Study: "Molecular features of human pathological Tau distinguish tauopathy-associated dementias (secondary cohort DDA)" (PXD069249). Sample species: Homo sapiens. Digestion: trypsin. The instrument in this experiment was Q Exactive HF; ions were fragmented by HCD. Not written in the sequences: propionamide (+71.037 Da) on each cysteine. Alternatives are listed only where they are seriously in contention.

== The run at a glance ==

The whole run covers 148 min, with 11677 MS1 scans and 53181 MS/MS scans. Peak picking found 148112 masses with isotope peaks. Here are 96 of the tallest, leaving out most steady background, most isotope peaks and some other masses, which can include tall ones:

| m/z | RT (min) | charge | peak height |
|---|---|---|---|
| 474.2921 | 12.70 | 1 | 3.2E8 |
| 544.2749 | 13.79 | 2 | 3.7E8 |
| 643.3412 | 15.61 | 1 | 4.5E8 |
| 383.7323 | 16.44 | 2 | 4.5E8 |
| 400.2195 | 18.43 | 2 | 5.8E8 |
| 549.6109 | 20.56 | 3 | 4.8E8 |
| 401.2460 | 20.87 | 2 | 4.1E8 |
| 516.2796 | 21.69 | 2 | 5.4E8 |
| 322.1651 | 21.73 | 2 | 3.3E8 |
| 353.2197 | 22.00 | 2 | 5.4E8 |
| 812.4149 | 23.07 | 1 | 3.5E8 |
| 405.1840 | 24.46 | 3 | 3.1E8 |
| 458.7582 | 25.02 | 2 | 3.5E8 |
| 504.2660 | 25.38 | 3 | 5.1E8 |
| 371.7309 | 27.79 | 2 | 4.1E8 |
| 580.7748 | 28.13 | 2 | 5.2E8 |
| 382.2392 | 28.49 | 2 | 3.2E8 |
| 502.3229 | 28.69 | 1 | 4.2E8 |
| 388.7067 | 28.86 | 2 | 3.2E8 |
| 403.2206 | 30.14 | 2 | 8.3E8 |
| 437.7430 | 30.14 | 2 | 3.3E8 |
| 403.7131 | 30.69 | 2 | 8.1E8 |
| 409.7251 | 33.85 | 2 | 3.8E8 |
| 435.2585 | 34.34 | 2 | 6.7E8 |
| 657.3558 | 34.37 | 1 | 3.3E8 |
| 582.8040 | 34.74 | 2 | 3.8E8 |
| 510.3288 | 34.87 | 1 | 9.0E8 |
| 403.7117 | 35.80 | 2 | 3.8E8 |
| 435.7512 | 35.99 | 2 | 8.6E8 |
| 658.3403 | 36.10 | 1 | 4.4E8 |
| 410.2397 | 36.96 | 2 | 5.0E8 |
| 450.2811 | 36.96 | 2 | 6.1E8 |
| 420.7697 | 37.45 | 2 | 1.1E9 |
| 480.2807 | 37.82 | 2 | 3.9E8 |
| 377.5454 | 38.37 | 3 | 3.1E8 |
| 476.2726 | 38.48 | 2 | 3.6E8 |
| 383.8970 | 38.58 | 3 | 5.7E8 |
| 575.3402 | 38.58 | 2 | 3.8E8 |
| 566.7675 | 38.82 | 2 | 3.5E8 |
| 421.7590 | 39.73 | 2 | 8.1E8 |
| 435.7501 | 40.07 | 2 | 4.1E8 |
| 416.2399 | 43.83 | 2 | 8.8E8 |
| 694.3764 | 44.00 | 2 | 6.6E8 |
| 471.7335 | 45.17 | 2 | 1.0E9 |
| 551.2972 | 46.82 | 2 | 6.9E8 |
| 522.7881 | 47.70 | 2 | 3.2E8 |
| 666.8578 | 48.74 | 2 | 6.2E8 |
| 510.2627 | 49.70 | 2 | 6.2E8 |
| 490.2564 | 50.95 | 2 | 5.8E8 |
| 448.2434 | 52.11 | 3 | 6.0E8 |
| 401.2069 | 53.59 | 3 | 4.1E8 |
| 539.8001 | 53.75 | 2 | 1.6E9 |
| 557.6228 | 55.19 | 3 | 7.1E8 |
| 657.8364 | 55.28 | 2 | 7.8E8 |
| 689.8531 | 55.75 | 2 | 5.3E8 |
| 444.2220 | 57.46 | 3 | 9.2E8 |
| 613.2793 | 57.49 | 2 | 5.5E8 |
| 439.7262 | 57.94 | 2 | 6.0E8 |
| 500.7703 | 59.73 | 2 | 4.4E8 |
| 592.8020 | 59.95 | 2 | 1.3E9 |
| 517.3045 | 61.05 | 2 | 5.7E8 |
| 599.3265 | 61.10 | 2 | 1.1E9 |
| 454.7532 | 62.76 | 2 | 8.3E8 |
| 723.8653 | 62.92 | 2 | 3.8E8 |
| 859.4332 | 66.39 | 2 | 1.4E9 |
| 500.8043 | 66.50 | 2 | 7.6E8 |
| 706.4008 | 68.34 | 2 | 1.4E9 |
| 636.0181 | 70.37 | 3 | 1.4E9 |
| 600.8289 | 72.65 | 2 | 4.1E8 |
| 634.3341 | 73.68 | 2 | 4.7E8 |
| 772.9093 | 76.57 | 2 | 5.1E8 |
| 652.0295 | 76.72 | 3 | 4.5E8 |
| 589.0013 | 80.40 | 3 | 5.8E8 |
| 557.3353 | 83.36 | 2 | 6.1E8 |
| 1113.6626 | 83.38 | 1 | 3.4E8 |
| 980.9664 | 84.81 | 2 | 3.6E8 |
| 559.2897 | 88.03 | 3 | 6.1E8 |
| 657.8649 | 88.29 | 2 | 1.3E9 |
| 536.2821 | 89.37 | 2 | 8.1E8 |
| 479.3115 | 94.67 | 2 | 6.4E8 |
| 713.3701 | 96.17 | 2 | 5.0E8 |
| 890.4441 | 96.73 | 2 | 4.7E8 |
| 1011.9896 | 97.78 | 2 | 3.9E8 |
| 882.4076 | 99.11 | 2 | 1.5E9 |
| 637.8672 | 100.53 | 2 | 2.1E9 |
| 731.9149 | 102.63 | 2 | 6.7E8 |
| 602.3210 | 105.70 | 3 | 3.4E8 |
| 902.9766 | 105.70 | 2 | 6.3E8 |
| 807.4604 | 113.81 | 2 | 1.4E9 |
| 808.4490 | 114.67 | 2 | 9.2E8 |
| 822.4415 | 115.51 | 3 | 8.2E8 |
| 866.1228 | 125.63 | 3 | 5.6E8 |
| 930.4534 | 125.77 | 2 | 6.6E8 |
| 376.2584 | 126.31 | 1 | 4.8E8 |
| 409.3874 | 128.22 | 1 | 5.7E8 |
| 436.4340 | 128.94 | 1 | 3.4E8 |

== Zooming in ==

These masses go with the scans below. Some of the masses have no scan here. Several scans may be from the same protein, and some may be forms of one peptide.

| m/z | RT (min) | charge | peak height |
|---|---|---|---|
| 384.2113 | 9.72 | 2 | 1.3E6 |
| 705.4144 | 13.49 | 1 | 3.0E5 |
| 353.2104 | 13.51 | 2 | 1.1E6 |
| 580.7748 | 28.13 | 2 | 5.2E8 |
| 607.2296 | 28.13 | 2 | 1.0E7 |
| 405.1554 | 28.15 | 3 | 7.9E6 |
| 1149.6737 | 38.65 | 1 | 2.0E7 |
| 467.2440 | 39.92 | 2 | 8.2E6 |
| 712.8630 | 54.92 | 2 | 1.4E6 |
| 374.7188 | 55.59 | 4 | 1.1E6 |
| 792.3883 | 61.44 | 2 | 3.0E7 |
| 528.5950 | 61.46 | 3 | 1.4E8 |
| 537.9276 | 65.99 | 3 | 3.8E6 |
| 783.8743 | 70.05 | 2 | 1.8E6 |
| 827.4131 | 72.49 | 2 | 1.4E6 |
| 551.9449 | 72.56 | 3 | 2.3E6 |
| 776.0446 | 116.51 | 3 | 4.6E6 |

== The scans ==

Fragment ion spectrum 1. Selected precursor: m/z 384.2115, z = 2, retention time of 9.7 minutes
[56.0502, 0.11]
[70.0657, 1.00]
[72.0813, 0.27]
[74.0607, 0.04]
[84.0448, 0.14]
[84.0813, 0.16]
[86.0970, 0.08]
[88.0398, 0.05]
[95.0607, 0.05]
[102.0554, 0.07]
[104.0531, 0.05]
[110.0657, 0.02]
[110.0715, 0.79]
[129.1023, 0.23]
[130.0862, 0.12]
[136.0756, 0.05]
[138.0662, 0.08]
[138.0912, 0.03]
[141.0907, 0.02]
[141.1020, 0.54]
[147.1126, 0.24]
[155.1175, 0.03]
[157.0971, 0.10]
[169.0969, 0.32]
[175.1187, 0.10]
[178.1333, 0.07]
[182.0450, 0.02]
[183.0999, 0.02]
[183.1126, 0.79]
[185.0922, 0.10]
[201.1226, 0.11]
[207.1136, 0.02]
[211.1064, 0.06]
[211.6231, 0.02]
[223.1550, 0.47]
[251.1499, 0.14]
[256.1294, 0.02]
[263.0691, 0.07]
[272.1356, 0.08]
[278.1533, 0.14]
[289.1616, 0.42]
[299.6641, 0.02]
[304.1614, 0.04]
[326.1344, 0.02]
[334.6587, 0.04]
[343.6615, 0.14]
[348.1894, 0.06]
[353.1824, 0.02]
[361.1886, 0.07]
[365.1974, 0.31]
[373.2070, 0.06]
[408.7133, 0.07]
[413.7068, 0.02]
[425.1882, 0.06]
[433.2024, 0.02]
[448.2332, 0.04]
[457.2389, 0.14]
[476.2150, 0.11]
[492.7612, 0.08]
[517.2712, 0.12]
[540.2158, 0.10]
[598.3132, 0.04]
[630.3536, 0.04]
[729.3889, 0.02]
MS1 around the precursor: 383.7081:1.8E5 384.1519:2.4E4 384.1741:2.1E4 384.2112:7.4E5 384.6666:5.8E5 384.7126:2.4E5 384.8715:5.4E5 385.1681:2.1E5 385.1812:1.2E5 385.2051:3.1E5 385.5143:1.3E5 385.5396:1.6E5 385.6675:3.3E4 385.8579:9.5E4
First choice: HLVGGER
Chance of being right: 0.90
Close rivals: none in contention
Fragment assignments: [(175.1187, "y(1)"), (304.1614, "y(2)"), (517.2712, "y(5)"), (630.3536, "y(6)"), (251.1499, "b(2)"), (223.1550, "a(2)"), (72.0813, "V immonium"), (84.0448, "E-18 immonium"), (86.0970, "L/I immonium"), (102.0554, "E immonium"), (110.0715, "H immonium")]

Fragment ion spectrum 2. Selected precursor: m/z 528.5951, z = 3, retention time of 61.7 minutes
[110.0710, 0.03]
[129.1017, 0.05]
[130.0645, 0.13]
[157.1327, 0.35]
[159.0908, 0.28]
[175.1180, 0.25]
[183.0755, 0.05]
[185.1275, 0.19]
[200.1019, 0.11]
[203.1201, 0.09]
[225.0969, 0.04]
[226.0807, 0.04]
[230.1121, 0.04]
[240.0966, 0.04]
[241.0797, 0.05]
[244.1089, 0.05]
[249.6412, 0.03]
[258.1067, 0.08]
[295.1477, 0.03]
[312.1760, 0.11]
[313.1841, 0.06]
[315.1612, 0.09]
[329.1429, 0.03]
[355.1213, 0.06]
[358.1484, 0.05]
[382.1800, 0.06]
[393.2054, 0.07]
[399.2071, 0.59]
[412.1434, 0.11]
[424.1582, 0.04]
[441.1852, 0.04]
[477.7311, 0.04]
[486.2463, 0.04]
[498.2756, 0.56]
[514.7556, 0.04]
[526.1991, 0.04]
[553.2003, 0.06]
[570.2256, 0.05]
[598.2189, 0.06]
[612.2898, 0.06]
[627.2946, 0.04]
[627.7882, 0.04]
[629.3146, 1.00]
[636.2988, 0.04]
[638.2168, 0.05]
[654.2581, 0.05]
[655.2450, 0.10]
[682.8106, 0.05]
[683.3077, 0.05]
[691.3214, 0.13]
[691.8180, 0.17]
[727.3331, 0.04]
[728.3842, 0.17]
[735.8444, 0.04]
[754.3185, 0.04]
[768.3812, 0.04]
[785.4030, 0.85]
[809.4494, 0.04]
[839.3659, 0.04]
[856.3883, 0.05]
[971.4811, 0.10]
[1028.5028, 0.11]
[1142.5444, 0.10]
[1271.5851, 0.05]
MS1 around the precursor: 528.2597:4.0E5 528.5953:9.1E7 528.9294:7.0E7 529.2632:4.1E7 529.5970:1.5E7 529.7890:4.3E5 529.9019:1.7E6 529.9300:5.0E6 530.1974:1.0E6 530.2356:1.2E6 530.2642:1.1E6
First choice: LAQENGWGVMVSHR
Chance of being right: 0.99
Close rivals: none in contention
Fragment assignments: [(175.1180, "y(1)"), (312.1760, "y(2)"), (399.2071, "y(3)"), (498.2756, "y(4)"), (249.6412, "y(4)^2"), (629.3146, "y(5)"), (315.1612, "y(5)^2"), (728.3842, "y(6)"), (785.4030, "y(7)"), (393.2054, "y(7)^2"), (971.4811, "y(8)"), (486.2463, "y(8)^2"), (1028.5028, "y(9)"), (514.7556, "y(9)^2"), (1142.5444, "y(10)"), (1271.5851, "y(11)"), (636.2988, "y(11)^2"), (735.8444, "y(13)^2"), (185.1275, "b(2)"), (313.1841, "b(3)"), (856.3883, "b(8)"), (295.1477, "y(2)-17"), (382.1800, "y(3)-17"), (612.2898, "y(5)-17"), (768.3812, "y(7)-17"), (477.7311, "y(8)-17^2"), (627.2946, "y(11)-18^2"), (627.7882, "y(11)-17^2"), (691.3214, "y(12)-18^2"), (691.8180, "y(12)-17^2"), (727.3331, "y(13)-17^2"), (839.3659, "b(8)-17"), (157.1327, "a(2)"), (200.1019, "internal AQ"), (225.0969, "internal SH"), (230.1121, "internal QE-28"), (240.0966, "internal QE-18"), (244.1089, "internal GW"), (258.1067, "internal QE"), (329.1429, "internal AQE"), (358.1484, "internal NGW"), (110.0710, "H immonium"), (159.0908, "W immonium")]

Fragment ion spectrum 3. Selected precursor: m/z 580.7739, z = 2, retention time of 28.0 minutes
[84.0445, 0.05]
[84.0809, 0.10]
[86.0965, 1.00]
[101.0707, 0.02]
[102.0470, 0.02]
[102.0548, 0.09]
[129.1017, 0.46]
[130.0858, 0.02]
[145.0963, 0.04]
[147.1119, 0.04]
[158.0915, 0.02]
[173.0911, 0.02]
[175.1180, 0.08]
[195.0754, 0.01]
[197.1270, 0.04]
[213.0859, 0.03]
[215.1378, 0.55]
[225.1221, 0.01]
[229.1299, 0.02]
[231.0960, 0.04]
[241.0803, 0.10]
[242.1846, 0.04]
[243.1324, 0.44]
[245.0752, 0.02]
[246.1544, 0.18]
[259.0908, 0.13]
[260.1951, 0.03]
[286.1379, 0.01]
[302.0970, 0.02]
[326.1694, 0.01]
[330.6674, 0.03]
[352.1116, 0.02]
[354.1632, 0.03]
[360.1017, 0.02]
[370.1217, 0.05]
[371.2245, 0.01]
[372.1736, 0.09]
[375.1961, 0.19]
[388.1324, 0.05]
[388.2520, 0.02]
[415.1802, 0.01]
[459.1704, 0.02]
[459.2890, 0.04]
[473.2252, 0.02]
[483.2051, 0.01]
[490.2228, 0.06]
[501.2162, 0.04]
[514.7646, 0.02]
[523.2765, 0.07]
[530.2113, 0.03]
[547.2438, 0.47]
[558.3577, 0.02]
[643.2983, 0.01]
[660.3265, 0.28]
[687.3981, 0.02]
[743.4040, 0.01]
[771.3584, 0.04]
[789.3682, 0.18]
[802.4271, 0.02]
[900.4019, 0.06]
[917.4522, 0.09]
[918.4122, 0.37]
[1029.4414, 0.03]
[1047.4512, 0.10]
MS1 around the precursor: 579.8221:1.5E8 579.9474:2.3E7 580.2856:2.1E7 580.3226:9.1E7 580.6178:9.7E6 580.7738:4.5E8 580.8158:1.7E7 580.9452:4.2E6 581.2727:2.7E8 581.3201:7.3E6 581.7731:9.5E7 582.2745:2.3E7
First choice: IEEELGDEAR
Chance of being right: 0.99
Close rivals: none in contention
Fragment assignments: [(175.1180, "y(1)"), (246.1544, "y(2)"), (375.1961, "y(3)"), (490.2228, "y(4)"), (547.2438, "y(5)"), (660.3265, "y(6)"), (330.6674, "y(6)^2"), (789.3682, "y(7)"), (918.4122, "y(8)"), (1047.4512, "y(9)"), (243.1324, "b(2)"), (372.1736, "b(3)"), (501.2162, "b(4)"), (158.0915, "y(1)-17"), (229.1299, "y(2)-17"), (643.2983, "y(6)-17"), (771.3584, "y(7)-18"), (900.4019, "y(8)-18"), (1029.4414, "y(9)-18"), (225.1221, "b(2)-18"), (354.1632, "b(3)-18"), (483.2051, "b(4)-18"), (215.1378, "a(2)"), (231.0960, "internal EE-28"), (241.0803, "internal EE-18"), (245.0752, "internal DE"), (259.0908, "internal EE"), (286.1379, "internal LGD"), (302.0970, "internal GDE"), (370.1217, "internal EEE-18"), (388.1324, "internal EEE"), (415.1802, "internal ELGD"), (84.0445, "E-18 immonium"), (86.0965, "L/I immonium"), (102.0548, "E immonium")]

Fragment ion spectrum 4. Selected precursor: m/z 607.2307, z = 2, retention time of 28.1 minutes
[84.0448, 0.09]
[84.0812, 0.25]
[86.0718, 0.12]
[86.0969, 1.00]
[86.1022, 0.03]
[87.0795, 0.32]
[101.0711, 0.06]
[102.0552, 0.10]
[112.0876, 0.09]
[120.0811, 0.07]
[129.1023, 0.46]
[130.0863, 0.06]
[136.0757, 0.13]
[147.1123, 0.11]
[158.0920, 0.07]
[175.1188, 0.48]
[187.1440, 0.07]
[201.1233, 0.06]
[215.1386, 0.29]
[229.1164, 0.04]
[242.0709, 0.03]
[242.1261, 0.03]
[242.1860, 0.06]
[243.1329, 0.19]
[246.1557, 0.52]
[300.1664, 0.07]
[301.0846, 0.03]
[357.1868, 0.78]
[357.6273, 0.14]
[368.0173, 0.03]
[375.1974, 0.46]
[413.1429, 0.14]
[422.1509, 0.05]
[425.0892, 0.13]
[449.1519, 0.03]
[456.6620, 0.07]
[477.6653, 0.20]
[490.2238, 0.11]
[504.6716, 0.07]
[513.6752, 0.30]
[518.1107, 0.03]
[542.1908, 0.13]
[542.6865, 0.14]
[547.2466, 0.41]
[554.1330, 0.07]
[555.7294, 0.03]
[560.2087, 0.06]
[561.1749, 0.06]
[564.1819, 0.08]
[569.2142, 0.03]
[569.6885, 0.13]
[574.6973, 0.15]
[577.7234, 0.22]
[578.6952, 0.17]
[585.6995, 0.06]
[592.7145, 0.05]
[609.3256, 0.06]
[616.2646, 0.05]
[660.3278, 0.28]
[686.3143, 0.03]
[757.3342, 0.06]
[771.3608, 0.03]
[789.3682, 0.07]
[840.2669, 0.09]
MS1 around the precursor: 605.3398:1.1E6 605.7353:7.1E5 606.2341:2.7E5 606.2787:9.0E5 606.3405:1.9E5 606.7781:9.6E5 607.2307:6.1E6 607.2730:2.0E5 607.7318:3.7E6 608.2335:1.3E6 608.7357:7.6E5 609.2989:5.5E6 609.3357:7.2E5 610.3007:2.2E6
Against scan 3, this peptide measures about 52.91 Da heavier. Shared peaks include that scan's b(2), y(1), y(2), y(3), y(4), y(5), y(6) and y(7). Shifted by that mass: scan 3's b(3) to 425.0892, b(4) to 554.1330.
First choice: IEEELGDEAR + an iron(III) ion in place of three protons (+52.911 Da) (site open)
Chance of being right: 0.90
Close rivals: none in contention
Fragment assignments: [(175.1188, "y(1)"), (246.1557, "y(2)"), (375.1974, "y(3)"), (490.2238, "y(4)"), (547.2466, "y(5)"), (660.3278, "y(6)"), (789.3682, "y(7)"), (243.1329, "b(2)"), (425.0892, "b(3)"), (554.1330, "b(4)"), (158.0920, "y(1)-17"), (357.1868, "y(3)-18"), (771.3608, "y(7)-18"), (215.1386, "a(2)"), (84.0448, "E-18 immonium"), (86.0969, "L/I immonium"), (102.0552, "E immonium"), (112.0876, "R-17 immonium")]

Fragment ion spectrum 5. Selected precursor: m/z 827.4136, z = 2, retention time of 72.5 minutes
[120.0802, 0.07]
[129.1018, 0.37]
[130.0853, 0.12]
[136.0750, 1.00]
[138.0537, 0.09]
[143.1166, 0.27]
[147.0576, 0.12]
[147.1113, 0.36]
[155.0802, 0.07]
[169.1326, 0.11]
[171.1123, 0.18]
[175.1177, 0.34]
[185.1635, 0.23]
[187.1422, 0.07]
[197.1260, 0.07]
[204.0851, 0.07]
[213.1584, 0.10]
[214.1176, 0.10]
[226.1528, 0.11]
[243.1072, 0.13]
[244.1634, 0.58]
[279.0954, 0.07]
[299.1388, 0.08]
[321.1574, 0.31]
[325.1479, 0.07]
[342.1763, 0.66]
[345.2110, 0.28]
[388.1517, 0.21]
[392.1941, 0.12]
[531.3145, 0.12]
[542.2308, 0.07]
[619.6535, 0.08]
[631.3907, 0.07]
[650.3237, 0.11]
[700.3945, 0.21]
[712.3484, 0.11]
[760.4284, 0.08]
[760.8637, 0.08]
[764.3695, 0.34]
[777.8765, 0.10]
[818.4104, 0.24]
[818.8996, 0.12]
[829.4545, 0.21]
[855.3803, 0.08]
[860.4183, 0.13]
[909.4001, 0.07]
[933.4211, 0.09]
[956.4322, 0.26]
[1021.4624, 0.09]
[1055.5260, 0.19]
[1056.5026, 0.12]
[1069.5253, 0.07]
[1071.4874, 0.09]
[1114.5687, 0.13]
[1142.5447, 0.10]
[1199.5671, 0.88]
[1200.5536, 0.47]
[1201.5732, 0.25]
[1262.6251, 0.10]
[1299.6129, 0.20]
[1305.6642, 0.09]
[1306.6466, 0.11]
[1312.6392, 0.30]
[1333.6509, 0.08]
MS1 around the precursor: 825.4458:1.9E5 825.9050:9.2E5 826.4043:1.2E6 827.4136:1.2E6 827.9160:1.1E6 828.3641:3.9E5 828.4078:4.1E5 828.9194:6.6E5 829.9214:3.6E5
First choice: VNQIGSVTEAIQACK + a sodium ion in place of a proton (+21.982 Da) (site open)
Chance of being right: 0.90
Close rivals: none in contention
Fragment assignments: [(147.1113, "y(1)"), (321.1574, "y(2)"), (392.1941, "y(3)"), (956.4322, "y(8)"), (1055.5260, "y(9)"), (1142.5447, "y(10)"), (1199.5671, "y(11)"), (1312.6392, "y(12)"), (777.8765, "y(14)^2"), (214.1176, "b(2)"), (342.1763, "b(3)"), (1262.6251, "b(12)"), (1333.6509, "b(13)"), (129.1018, "y(1)-18"), (130.0853, "y(1)-17"), (712.3484, "y(13)-17^2"), (325.1479, "b(3)-17"), (933.4211, "b(9)-17"), (1305.6642, "a(13)"), (818.4104, "prec-18^2"), (818.8996, "prec-17^2")]

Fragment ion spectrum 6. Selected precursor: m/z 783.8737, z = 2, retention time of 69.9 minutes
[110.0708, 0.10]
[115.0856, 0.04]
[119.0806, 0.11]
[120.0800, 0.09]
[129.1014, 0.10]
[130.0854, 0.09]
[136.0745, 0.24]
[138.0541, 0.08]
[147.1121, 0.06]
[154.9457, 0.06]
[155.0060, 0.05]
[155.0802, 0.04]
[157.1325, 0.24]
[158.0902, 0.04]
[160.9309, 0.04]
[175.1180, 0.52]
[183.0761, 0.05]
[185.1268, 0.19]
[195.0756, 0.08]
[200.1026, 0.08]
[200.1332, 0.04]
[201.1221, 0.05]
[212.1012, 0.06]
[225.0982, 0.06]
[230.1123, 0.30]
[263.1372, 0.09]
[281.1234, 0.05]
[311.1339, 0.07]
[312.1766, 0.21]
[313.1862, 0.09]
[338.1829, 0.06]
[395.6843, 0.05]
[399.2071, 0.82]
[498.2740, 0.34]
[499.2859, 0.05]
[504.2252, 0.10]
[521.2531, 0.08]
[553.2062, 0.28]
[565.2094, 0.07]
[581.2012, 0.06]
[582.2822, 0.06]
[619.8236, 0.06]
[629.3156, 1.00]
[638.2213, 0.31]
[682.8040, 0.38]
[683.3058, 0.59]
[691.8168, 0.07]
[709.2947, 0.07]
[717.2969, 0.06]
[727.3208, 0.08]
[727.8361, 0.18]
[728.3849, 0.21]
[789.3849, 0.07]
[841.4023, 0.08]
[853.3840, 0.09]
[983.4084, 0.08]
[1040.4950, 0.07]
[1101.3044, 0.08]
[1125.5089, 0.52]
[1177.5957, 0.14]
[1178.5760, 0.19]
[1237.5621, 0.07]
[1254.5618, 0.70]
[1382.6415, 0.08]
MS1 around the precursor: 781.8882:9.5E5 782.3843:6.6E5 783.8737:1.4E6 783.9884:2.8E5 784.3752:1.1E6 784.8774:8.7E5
Against scan 2, this peptide measures about 17.03 Da lighter. Recurring here: that scan's b(2), b(3), y(1), y(2), y(3), y(4), y(5) and y(6). Shifted by that mass, divided by the ion's charge: that scan's y(10) to 1125.5089, y(11) to 1254.5618, y(13)^2 to 727.3208.
First choice: LAQEN(-nh3)GWGVMVSHR
Chance of being right: 0.70
Close rivals: none in contention
Fragment assignments: [(175.1180, "y(1)"), (312.1766, "y(2)"), (399.2071, "y(3)"), (498.2740, "y(4)"), (629.3156, "y(5)"), (728.3849, "y(6)"), (1125.5089, "y(10)"), (1254.5618, "y(11)"), (691.8168, "y(12)^2"), (727.3208, "y(13)^2"), (185.1268, "b(2)"), (313.1862, "b(3)"), (158.0902, "y(1)-17"), (682.8040, "y(12)-18^2"), (683.3058, "y(12)-17^2"), (1237.5621, "b(12)-18"), (157.1325, "a(2)"), (200.1026, "internal AQ"), (225.0982, "internal SH"), (110.0708, "H immonium")]

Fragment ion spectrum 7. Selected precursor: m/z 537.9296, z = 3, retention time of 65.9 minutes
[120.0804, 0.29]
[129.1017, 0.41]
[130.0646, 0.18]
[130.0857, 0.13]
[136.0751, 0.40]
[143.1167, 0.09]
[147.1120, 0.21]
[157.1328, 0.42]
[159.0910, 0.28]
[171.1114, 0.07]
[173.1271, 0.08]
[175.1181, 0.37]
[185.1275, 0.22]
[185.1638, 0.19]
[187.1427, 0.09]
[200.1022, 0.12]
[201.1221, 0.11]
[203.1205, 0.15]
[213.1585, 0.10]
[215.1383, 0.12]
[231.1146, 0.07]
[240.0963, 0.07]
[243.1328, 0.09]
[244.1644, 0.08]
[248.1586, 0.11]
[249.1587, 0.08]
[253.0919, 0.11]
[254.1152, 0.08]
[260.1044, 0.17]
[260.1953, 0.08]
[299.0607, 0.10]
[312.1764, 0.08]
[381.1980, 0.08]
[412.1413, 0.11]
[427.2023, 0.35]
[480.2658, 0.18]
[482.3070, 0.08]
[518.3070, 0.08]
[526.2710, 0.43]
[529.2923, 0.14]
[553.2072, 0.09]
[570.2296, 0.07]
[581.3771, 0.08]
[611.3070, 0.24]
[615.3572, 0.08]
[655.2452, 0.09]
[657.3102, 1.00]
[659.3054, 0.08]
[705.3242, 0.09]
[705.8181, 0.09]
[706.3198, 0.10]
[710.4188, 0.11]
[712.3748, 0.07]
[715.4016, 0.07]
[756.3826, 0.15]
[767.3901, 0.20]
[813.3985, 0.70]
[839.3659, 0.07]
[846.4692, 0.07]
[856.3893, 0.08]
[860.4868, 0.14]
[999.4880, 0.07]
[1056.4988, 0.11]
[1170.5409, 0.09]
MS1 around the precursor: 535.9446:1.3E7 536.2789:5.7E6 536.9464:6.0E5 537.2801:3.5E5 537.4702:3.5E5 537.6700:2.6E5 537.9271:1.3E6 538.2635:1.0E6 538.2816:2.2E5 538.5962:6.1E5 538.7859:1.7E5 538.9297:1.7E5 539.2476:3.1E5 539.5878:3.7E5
Compared with scan 2, the neutral mass is about 28.00 Da heavier. Shared peaks include scan 2's b(2), b(8), y(1) and y(2). Shifted by that mass: that scan's y(3) to 427.2023, y(4) to 526.2710, y(5) to 657.3102, y(6) to 756.3826, y(7) to 813.3985.
First choice: LAQENGWGVMVS(fo)HR
Chance of being right: 0.90
Close rivals: none in contention
Fragment assignments: [(175.1181, "y(1)"), (312.1764, "y(2)"), (427.2023, "y(3)"), (526.2710, "y(4)"), (657.3102, "y(5)"), (756.3826, "y(6)"), (813.3985, "y(7)"), (1056.4988, "y(9)"), (1170.5409, "y(10)"), (185.1275, "b(2)"), (856.3893, "b(8)"), (705.3242, "y(12)-18^2"), (705.8181, "y(12)-17^2"), (839.3659, "b(8)-17"), (157.1328, "a(2)"), (200.1022, "internal AQ"), (203.1205, "internal VM-28"), (231.1146, "internal VM"), (253.0919, "internal S(fo)H"), (159.0910, "W immonium"), (706.3198, "y(12)-17^2 M+1")]

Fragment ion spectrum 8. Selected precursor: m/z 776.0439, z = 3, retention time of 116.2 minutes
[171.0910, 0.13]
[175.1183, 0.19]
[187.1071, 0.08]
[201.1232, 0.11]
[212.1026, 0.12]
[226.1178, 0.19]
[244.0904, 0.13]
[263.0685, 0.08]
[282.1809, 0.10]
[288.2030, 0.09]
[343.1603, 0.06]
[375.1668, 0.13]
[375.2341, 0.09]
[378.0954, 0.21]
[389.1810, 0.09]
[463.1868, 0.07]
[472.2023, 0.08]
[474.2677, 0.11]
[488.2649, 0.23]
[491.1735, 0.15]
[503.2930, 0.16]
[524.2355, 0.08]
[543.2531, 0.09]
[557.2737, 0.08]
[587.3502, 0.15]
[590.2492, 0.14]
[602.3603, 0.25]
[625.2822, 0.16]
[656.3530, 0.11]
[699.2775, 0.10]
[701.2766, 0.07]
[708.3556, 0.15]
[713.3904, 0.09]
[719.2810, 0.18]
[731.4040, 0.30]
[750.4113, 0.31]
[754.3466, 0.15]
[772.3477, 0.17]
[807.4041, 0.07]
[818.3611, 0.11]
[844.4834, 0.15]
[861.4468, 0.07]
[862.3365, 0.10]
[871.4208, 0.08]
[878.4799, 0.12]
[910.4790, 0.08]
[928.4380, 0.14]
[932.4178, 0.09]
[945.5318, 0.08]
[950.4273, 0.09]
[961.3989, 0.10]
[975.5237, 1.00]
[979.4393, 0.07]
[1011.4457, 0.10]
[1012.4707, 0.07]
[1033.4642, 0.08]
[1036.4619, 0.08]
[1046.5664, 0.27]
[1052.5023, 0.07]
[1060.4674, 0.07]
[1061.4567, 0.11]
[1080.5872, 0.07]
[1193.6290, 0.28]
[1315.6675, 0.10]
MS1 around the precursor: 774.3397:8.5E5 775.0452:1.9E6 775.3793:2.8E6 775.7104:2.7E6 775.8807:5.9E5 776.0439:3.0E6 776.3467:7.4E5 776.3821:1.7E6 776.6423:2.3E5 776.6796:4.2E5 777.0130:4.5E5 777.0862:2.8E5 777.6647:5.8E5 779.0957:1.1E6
First choice: not identified
Seems to contain ions of: DM(ox)DLVEVNEAFAPQYLAVER [z=3] - y(1) 175.1183, b(2) 263.0685, b(3) 378.0954, y(4) 474.2677, y(5) 587.3502, b(5) 590.2492, y(6) 750.4113, b(7) 818.3611, y(8) 975.5237, y(9) 1046.5664, y(10) 1193.6290

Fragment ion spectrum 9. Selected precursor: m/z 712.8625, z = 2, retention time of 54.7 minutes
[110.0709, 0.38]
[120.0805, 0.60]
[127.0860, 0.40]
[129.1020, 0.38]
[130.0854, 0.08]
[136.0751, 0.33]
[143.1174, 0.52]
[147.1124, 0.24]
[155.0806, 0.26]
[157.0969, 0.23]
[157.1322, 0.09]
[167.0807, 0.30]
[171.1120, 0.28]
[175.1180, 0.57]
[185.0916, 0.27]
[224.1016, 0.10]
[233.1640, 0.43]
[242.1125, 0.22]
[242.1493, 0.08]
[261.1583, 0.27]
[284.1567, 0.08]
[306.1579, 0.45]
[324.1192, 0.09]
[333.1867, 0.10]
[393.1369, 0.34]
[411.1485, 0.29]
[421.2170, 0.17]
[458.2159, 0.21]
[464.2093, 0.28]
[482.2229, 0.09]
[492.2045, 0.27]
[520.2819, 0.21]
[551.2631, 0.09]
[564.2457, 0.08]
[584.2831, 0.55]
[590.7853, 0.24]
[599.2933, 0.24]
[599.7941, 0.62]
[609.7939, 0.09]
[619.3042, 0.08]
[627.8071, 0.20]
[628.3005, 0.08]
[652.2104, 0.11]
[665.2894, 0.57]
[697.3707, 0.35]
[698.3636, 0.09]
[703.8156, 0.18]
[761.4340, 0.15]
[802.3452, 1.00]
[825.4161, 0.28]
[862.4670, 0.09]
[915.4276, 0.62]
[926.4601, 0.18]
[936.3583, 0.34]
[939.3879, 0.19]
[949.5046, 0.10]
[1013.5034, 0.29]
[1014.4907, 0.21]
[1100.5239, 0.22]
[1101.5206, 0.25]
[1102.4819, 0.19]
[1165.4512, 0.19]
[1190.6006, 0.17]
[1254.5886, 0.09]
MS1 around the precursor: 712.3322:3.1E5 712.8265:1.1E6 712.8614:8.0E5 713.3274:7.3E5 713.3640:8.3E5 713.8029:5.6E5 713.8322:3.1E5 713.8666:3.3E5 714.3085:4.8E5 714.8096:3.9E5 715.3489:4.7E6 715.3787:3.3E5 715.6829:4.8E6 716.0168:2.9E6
First choice: AVGPSSTQLYM(ox)VR
Chance of being right: 0.99
Close rivals: none in contention
Fragment assignments: [(175.1180, "y(1)"), (421.2170, "y(3)"), (584.2831, "y(4)"), (697.3707, "y(5)"), (825.4161, "y(6)"), (926.4601, "y(7)"), (1013.5034, "y(8)"), (1100.5239, "y(9)"), (599.2933, "y(10)^2"), (1254.5886, "y(11)"), (627.8071, "y(11)^2"), (171.1120, "b(2)"), (520.2819, "y(4)-64"), (862.4670, "y(7)-64"), (949.5046, "y(8)-64"), (590.7853, "y(10)-17^2"), (619.3042, "y(11)-17^2"), (143.1174, "a(2)"), (224.1016, "internal GPS-18"), (242.1125, "internal GPS"), (136.0751, "Y immonium"), (1101.5206, "y(9) M+1")]

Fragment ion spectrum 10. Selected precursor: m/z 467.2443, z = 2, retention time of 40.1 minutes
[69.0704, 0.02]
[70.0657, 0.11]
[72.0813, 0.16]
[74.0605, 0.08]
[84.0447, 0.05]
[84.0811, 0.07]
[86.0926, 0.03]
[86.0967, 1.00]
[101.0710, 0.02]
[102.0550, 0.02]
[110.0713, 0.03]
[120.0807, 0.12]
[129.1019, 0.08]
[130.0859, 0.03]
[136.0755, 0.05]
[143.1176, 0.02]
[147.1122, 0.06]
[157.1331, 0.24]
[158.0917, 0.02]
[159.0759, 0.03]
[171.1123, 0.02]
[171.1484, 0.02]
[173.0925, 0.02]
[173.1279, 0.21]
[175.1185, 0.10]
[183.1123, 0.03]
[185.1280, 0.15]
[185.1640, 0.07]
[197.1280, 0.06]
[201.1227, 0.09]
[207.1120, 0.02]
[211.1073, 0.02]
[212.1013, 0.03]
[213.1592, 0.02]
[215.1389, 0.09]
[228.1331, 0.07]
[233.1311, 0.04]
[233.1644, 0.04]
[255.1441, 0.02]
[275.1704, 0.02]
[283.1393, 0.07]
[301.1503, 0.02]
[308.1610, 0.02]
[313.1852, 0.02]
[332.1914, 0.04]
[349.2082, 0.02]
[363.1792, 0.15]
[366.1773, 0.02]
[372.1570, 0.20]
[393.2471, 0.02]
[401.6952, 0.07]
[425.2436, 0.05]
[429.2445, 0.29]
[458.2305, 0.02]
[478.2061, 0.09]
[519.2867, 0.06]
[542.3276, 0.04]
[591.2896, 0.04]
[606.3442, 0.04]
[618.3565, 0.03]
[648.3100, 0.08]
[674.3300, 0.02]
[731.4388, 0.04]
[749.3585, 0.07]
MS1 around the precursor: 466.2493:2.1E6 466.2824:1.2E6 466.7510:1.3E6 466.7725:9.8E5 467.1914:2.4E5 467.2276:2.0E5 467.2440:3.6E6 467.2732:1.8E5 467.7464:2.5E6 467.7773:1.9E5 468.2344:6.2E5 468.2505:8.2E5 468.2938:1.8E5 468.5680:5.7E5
First choice: LATGLDGMR
Chance of being right: 0.99
Close rivals: none in contention
Fragment assignments: [(175.1185, "y(1)"), (363.1792, "y(3)"), (478.2061, "y(4)"), (591.2896, "y(5)"), (648.3100, "y(6)"), (749.3585, "y(7)"), (185.1280, "b(2)"), (158.0917, "y(1)-17"), (366.1773, "y(7)-18^2"), (401.6952, "y(8)-18^2"), (157.1331, "a(2)"), (143.1176, "internal GL-28"), (159.0759, "internal TG"), (171.1123, "internal GL"), (173.0925, "internal AT"), (74.0605, "T immonium"), (86.0967, "L/I immonium")]
Probably co-isolated: ELM(ox)IPGGAK [z=2] - y(1) 147.1122, y(3) 275.1704, y(4) 332.1914, y(5) 429.2445, y(6) 542.3276

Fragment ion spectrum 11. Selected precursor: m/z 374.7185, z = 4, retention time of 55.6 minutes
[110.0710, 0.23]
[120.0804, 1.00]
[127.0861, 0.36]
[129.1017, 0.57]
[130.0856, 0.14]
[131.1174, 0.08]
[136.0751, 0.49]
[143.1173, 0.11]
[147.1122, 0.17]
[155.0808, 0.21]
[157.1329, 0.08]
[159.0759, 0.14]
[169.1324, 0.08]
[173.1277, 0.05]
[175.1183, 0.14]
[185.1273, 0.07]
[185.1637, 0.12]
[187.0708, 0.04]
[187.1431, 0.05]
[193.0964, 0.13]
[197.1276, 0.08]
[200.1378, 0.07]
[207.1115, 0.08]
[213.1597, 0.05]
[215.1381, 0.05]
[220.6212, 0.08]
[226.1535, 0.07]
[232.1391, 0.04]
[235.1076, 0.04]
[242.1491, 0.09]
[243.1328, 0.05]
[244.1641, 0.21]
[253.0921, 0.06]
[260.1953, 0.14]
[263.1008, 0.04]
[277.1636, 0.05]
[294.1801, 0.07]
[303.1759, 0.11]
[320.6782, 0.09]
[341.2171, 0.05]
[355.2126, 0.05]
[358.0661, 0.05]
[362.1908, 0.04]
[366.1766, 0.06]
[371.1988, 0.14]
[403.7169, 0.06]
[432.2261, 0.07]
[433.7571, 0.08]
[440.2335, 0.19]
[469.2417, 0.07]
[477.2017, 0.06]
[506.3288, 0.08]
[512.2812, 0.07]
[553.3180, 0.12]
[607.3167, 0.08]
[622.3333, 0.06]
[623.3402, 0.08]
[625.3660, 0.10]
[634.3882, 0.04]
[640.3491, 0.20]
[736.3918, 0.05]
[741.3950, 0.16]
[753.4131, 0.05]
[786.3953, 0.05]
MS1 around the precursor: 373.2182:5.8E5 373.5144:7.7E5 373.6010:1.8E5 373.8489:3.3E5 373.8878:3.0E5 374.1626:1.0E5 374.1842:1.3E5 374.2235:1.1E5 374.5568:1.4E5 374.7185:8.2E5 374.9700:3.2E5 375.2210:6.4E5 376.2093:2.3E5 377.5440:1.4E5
First choice: VKIETALTSLHQR
Chance of being right: 0.99
Close rivals: none in contention
Fragment assignments: [(175.1183, "y(1)"), (303.1759, "y(2)"), (440.2335, "y(3)"), (220.6212, "y(3)^2"), (553.3180, "y(4)"), (277.1636, "y(4)^2"), (640.3491, "y(5)"), (320.6782, "y(5)^2"), (741.3950, "y(6)"), (371.1988, "y(6)^2"), (622.3333, "y(5)-18"), (110.0710, "H immonium")]

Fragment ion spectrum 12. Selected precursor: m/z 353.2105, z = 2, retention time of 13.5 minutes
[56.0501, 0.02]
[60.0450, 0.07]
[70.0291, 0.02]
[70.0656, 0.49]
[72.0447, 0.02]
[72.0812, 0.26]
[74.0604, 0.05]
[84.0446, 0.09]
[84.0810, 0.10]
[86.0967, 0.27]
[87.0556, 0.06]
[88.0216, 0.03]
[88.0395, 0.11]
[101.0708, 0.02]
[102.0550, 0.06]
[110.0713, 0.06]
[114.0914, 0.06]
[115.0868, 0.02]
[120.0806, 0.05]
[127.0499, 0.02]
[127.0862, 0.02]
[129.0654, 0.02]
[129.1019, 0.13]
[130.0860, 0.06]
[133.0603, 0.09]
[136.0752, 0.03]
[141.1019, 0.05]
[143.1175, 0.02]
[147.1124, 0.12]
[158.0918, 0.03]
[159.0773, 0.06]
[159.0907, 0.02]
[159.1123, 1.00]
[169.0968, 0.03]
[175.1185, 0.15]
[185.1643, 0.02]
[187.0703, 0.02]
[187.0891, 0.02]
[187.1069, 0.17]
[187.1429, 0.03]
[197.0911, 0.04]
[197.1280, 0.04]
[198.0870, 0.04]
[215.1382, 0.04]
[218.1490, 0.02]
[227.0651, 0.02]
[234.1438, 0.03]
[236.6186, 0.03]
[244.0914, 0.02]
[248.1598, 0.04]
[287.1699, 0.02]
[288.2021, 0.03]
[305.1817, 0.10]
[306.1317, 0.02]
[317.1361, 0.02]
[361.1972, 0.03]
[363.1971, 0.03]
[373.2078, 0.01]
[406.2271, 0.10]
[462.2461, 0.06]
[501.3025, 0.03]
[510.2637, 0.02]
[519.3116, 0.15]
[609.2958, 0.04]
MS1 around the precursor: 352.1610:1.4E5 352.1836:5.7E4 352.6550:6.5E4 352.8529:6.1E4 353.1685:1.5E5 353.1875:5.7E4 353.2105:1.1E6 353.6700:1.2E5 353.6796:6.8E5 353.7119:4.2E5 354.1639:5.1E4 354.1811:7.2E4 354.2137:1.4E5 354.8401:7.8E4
First choice: SVLTGTK
Chance of being right: 0.99
Close rivals: none in contention
Fragment assignments: [(147.1124, "y(1)"), (248.1598, "y(2)"), (305.1817, "y(3)"), (406.2271, "y(4)"), (519.3116, "y(5)"), (187.1069, "b(2)"), (129.1019, "y(1)-18"), (130.0860, "y(1)-17"), (287.1699, "y(3)-18"), (501.3025, "y(5)-18"), (169.0968, "b(2)-18"), (60.0450, "a(1)"), (159.1123, "a(2)"), (159.0773, "internal TG"), (187.1429, "internal LT-28"), (197.1280, "internal LT-18"), (215.1382, "internal LT"), (373.2078, "internal LTGT"), (72.0812, "V immonium"), (74.0604, "T immonium"), (84.0810, "K-17 immonium"), (86.0967, "L/I immonium")]

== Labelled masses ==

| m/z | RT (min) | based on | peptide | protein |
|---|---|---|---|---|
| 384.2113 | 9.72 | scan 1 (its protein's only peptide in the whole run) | HLVGGER | NHLRC2 (rests on one peptide) |
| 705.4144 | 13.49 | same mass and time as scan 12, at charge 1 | SVLTGTK | PLIN4 |
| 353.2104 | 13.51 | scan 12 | SVLTGTK | PLIN4 |
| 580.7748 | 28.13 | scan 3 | IEEELGDEAR | ENO2 |
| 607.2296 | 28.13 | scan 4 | IEEELGDEAR with an iron(III) ion in place of three protons (+52.911 Da) (unlocalised) | ENO2 |
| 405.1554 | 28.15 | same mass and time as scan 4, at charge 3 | IEEELGDEAR, carrying an iron(III) ion in place of three protons (+52.911 Da) at an undetermined site | ENO2 |
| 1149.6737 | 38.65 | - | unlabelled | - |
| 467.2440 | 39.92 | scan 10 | LATGLDGMR | OPCML |
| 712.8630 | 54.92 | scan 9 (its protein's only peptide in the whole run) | AVGPSSTQLYM(ox)VR | CYFIP1 (rests on one peptide) |
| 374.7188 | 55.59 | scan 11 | VKIETALTSLHQR | NPTX1 |
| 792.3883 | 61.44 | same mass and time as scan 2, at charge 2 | LAQENGWGVMVSHR | ENO2 |
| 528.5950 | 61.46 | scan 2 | LAQENGWGVMVSHR | ENO2 |
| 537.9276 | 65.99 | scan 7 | LAQENGWGVMVS(fo)HR | ENO2 |
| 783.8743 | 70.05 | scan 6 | LAQEN(-nh3)GWGVMVSHR (uncertain) | ENO2, if the peptide is right |
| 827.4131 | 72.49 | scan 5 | VNQIGSVTEAIQACK and a sodium ion in place of a proton (+21.982 Da), position not fixed by the fragments | ENO2 |
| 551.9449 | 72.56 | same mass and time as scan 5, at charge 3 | VNQIGSVTEAIQACK and a sodium ion in place of a proton (+21.982 Da), position not fixed by the fragments | ENO2 |
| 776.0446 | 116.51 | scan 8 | unlabelled | - |

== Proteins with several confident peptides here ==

- Scans 2, 3, 4, 5 and 7: 3 peptides of Gamma-enolase (ENO2, P09104). These scans cover residues 344-372 and 413-422 of its 434 residues. Scan 6 may belong here too.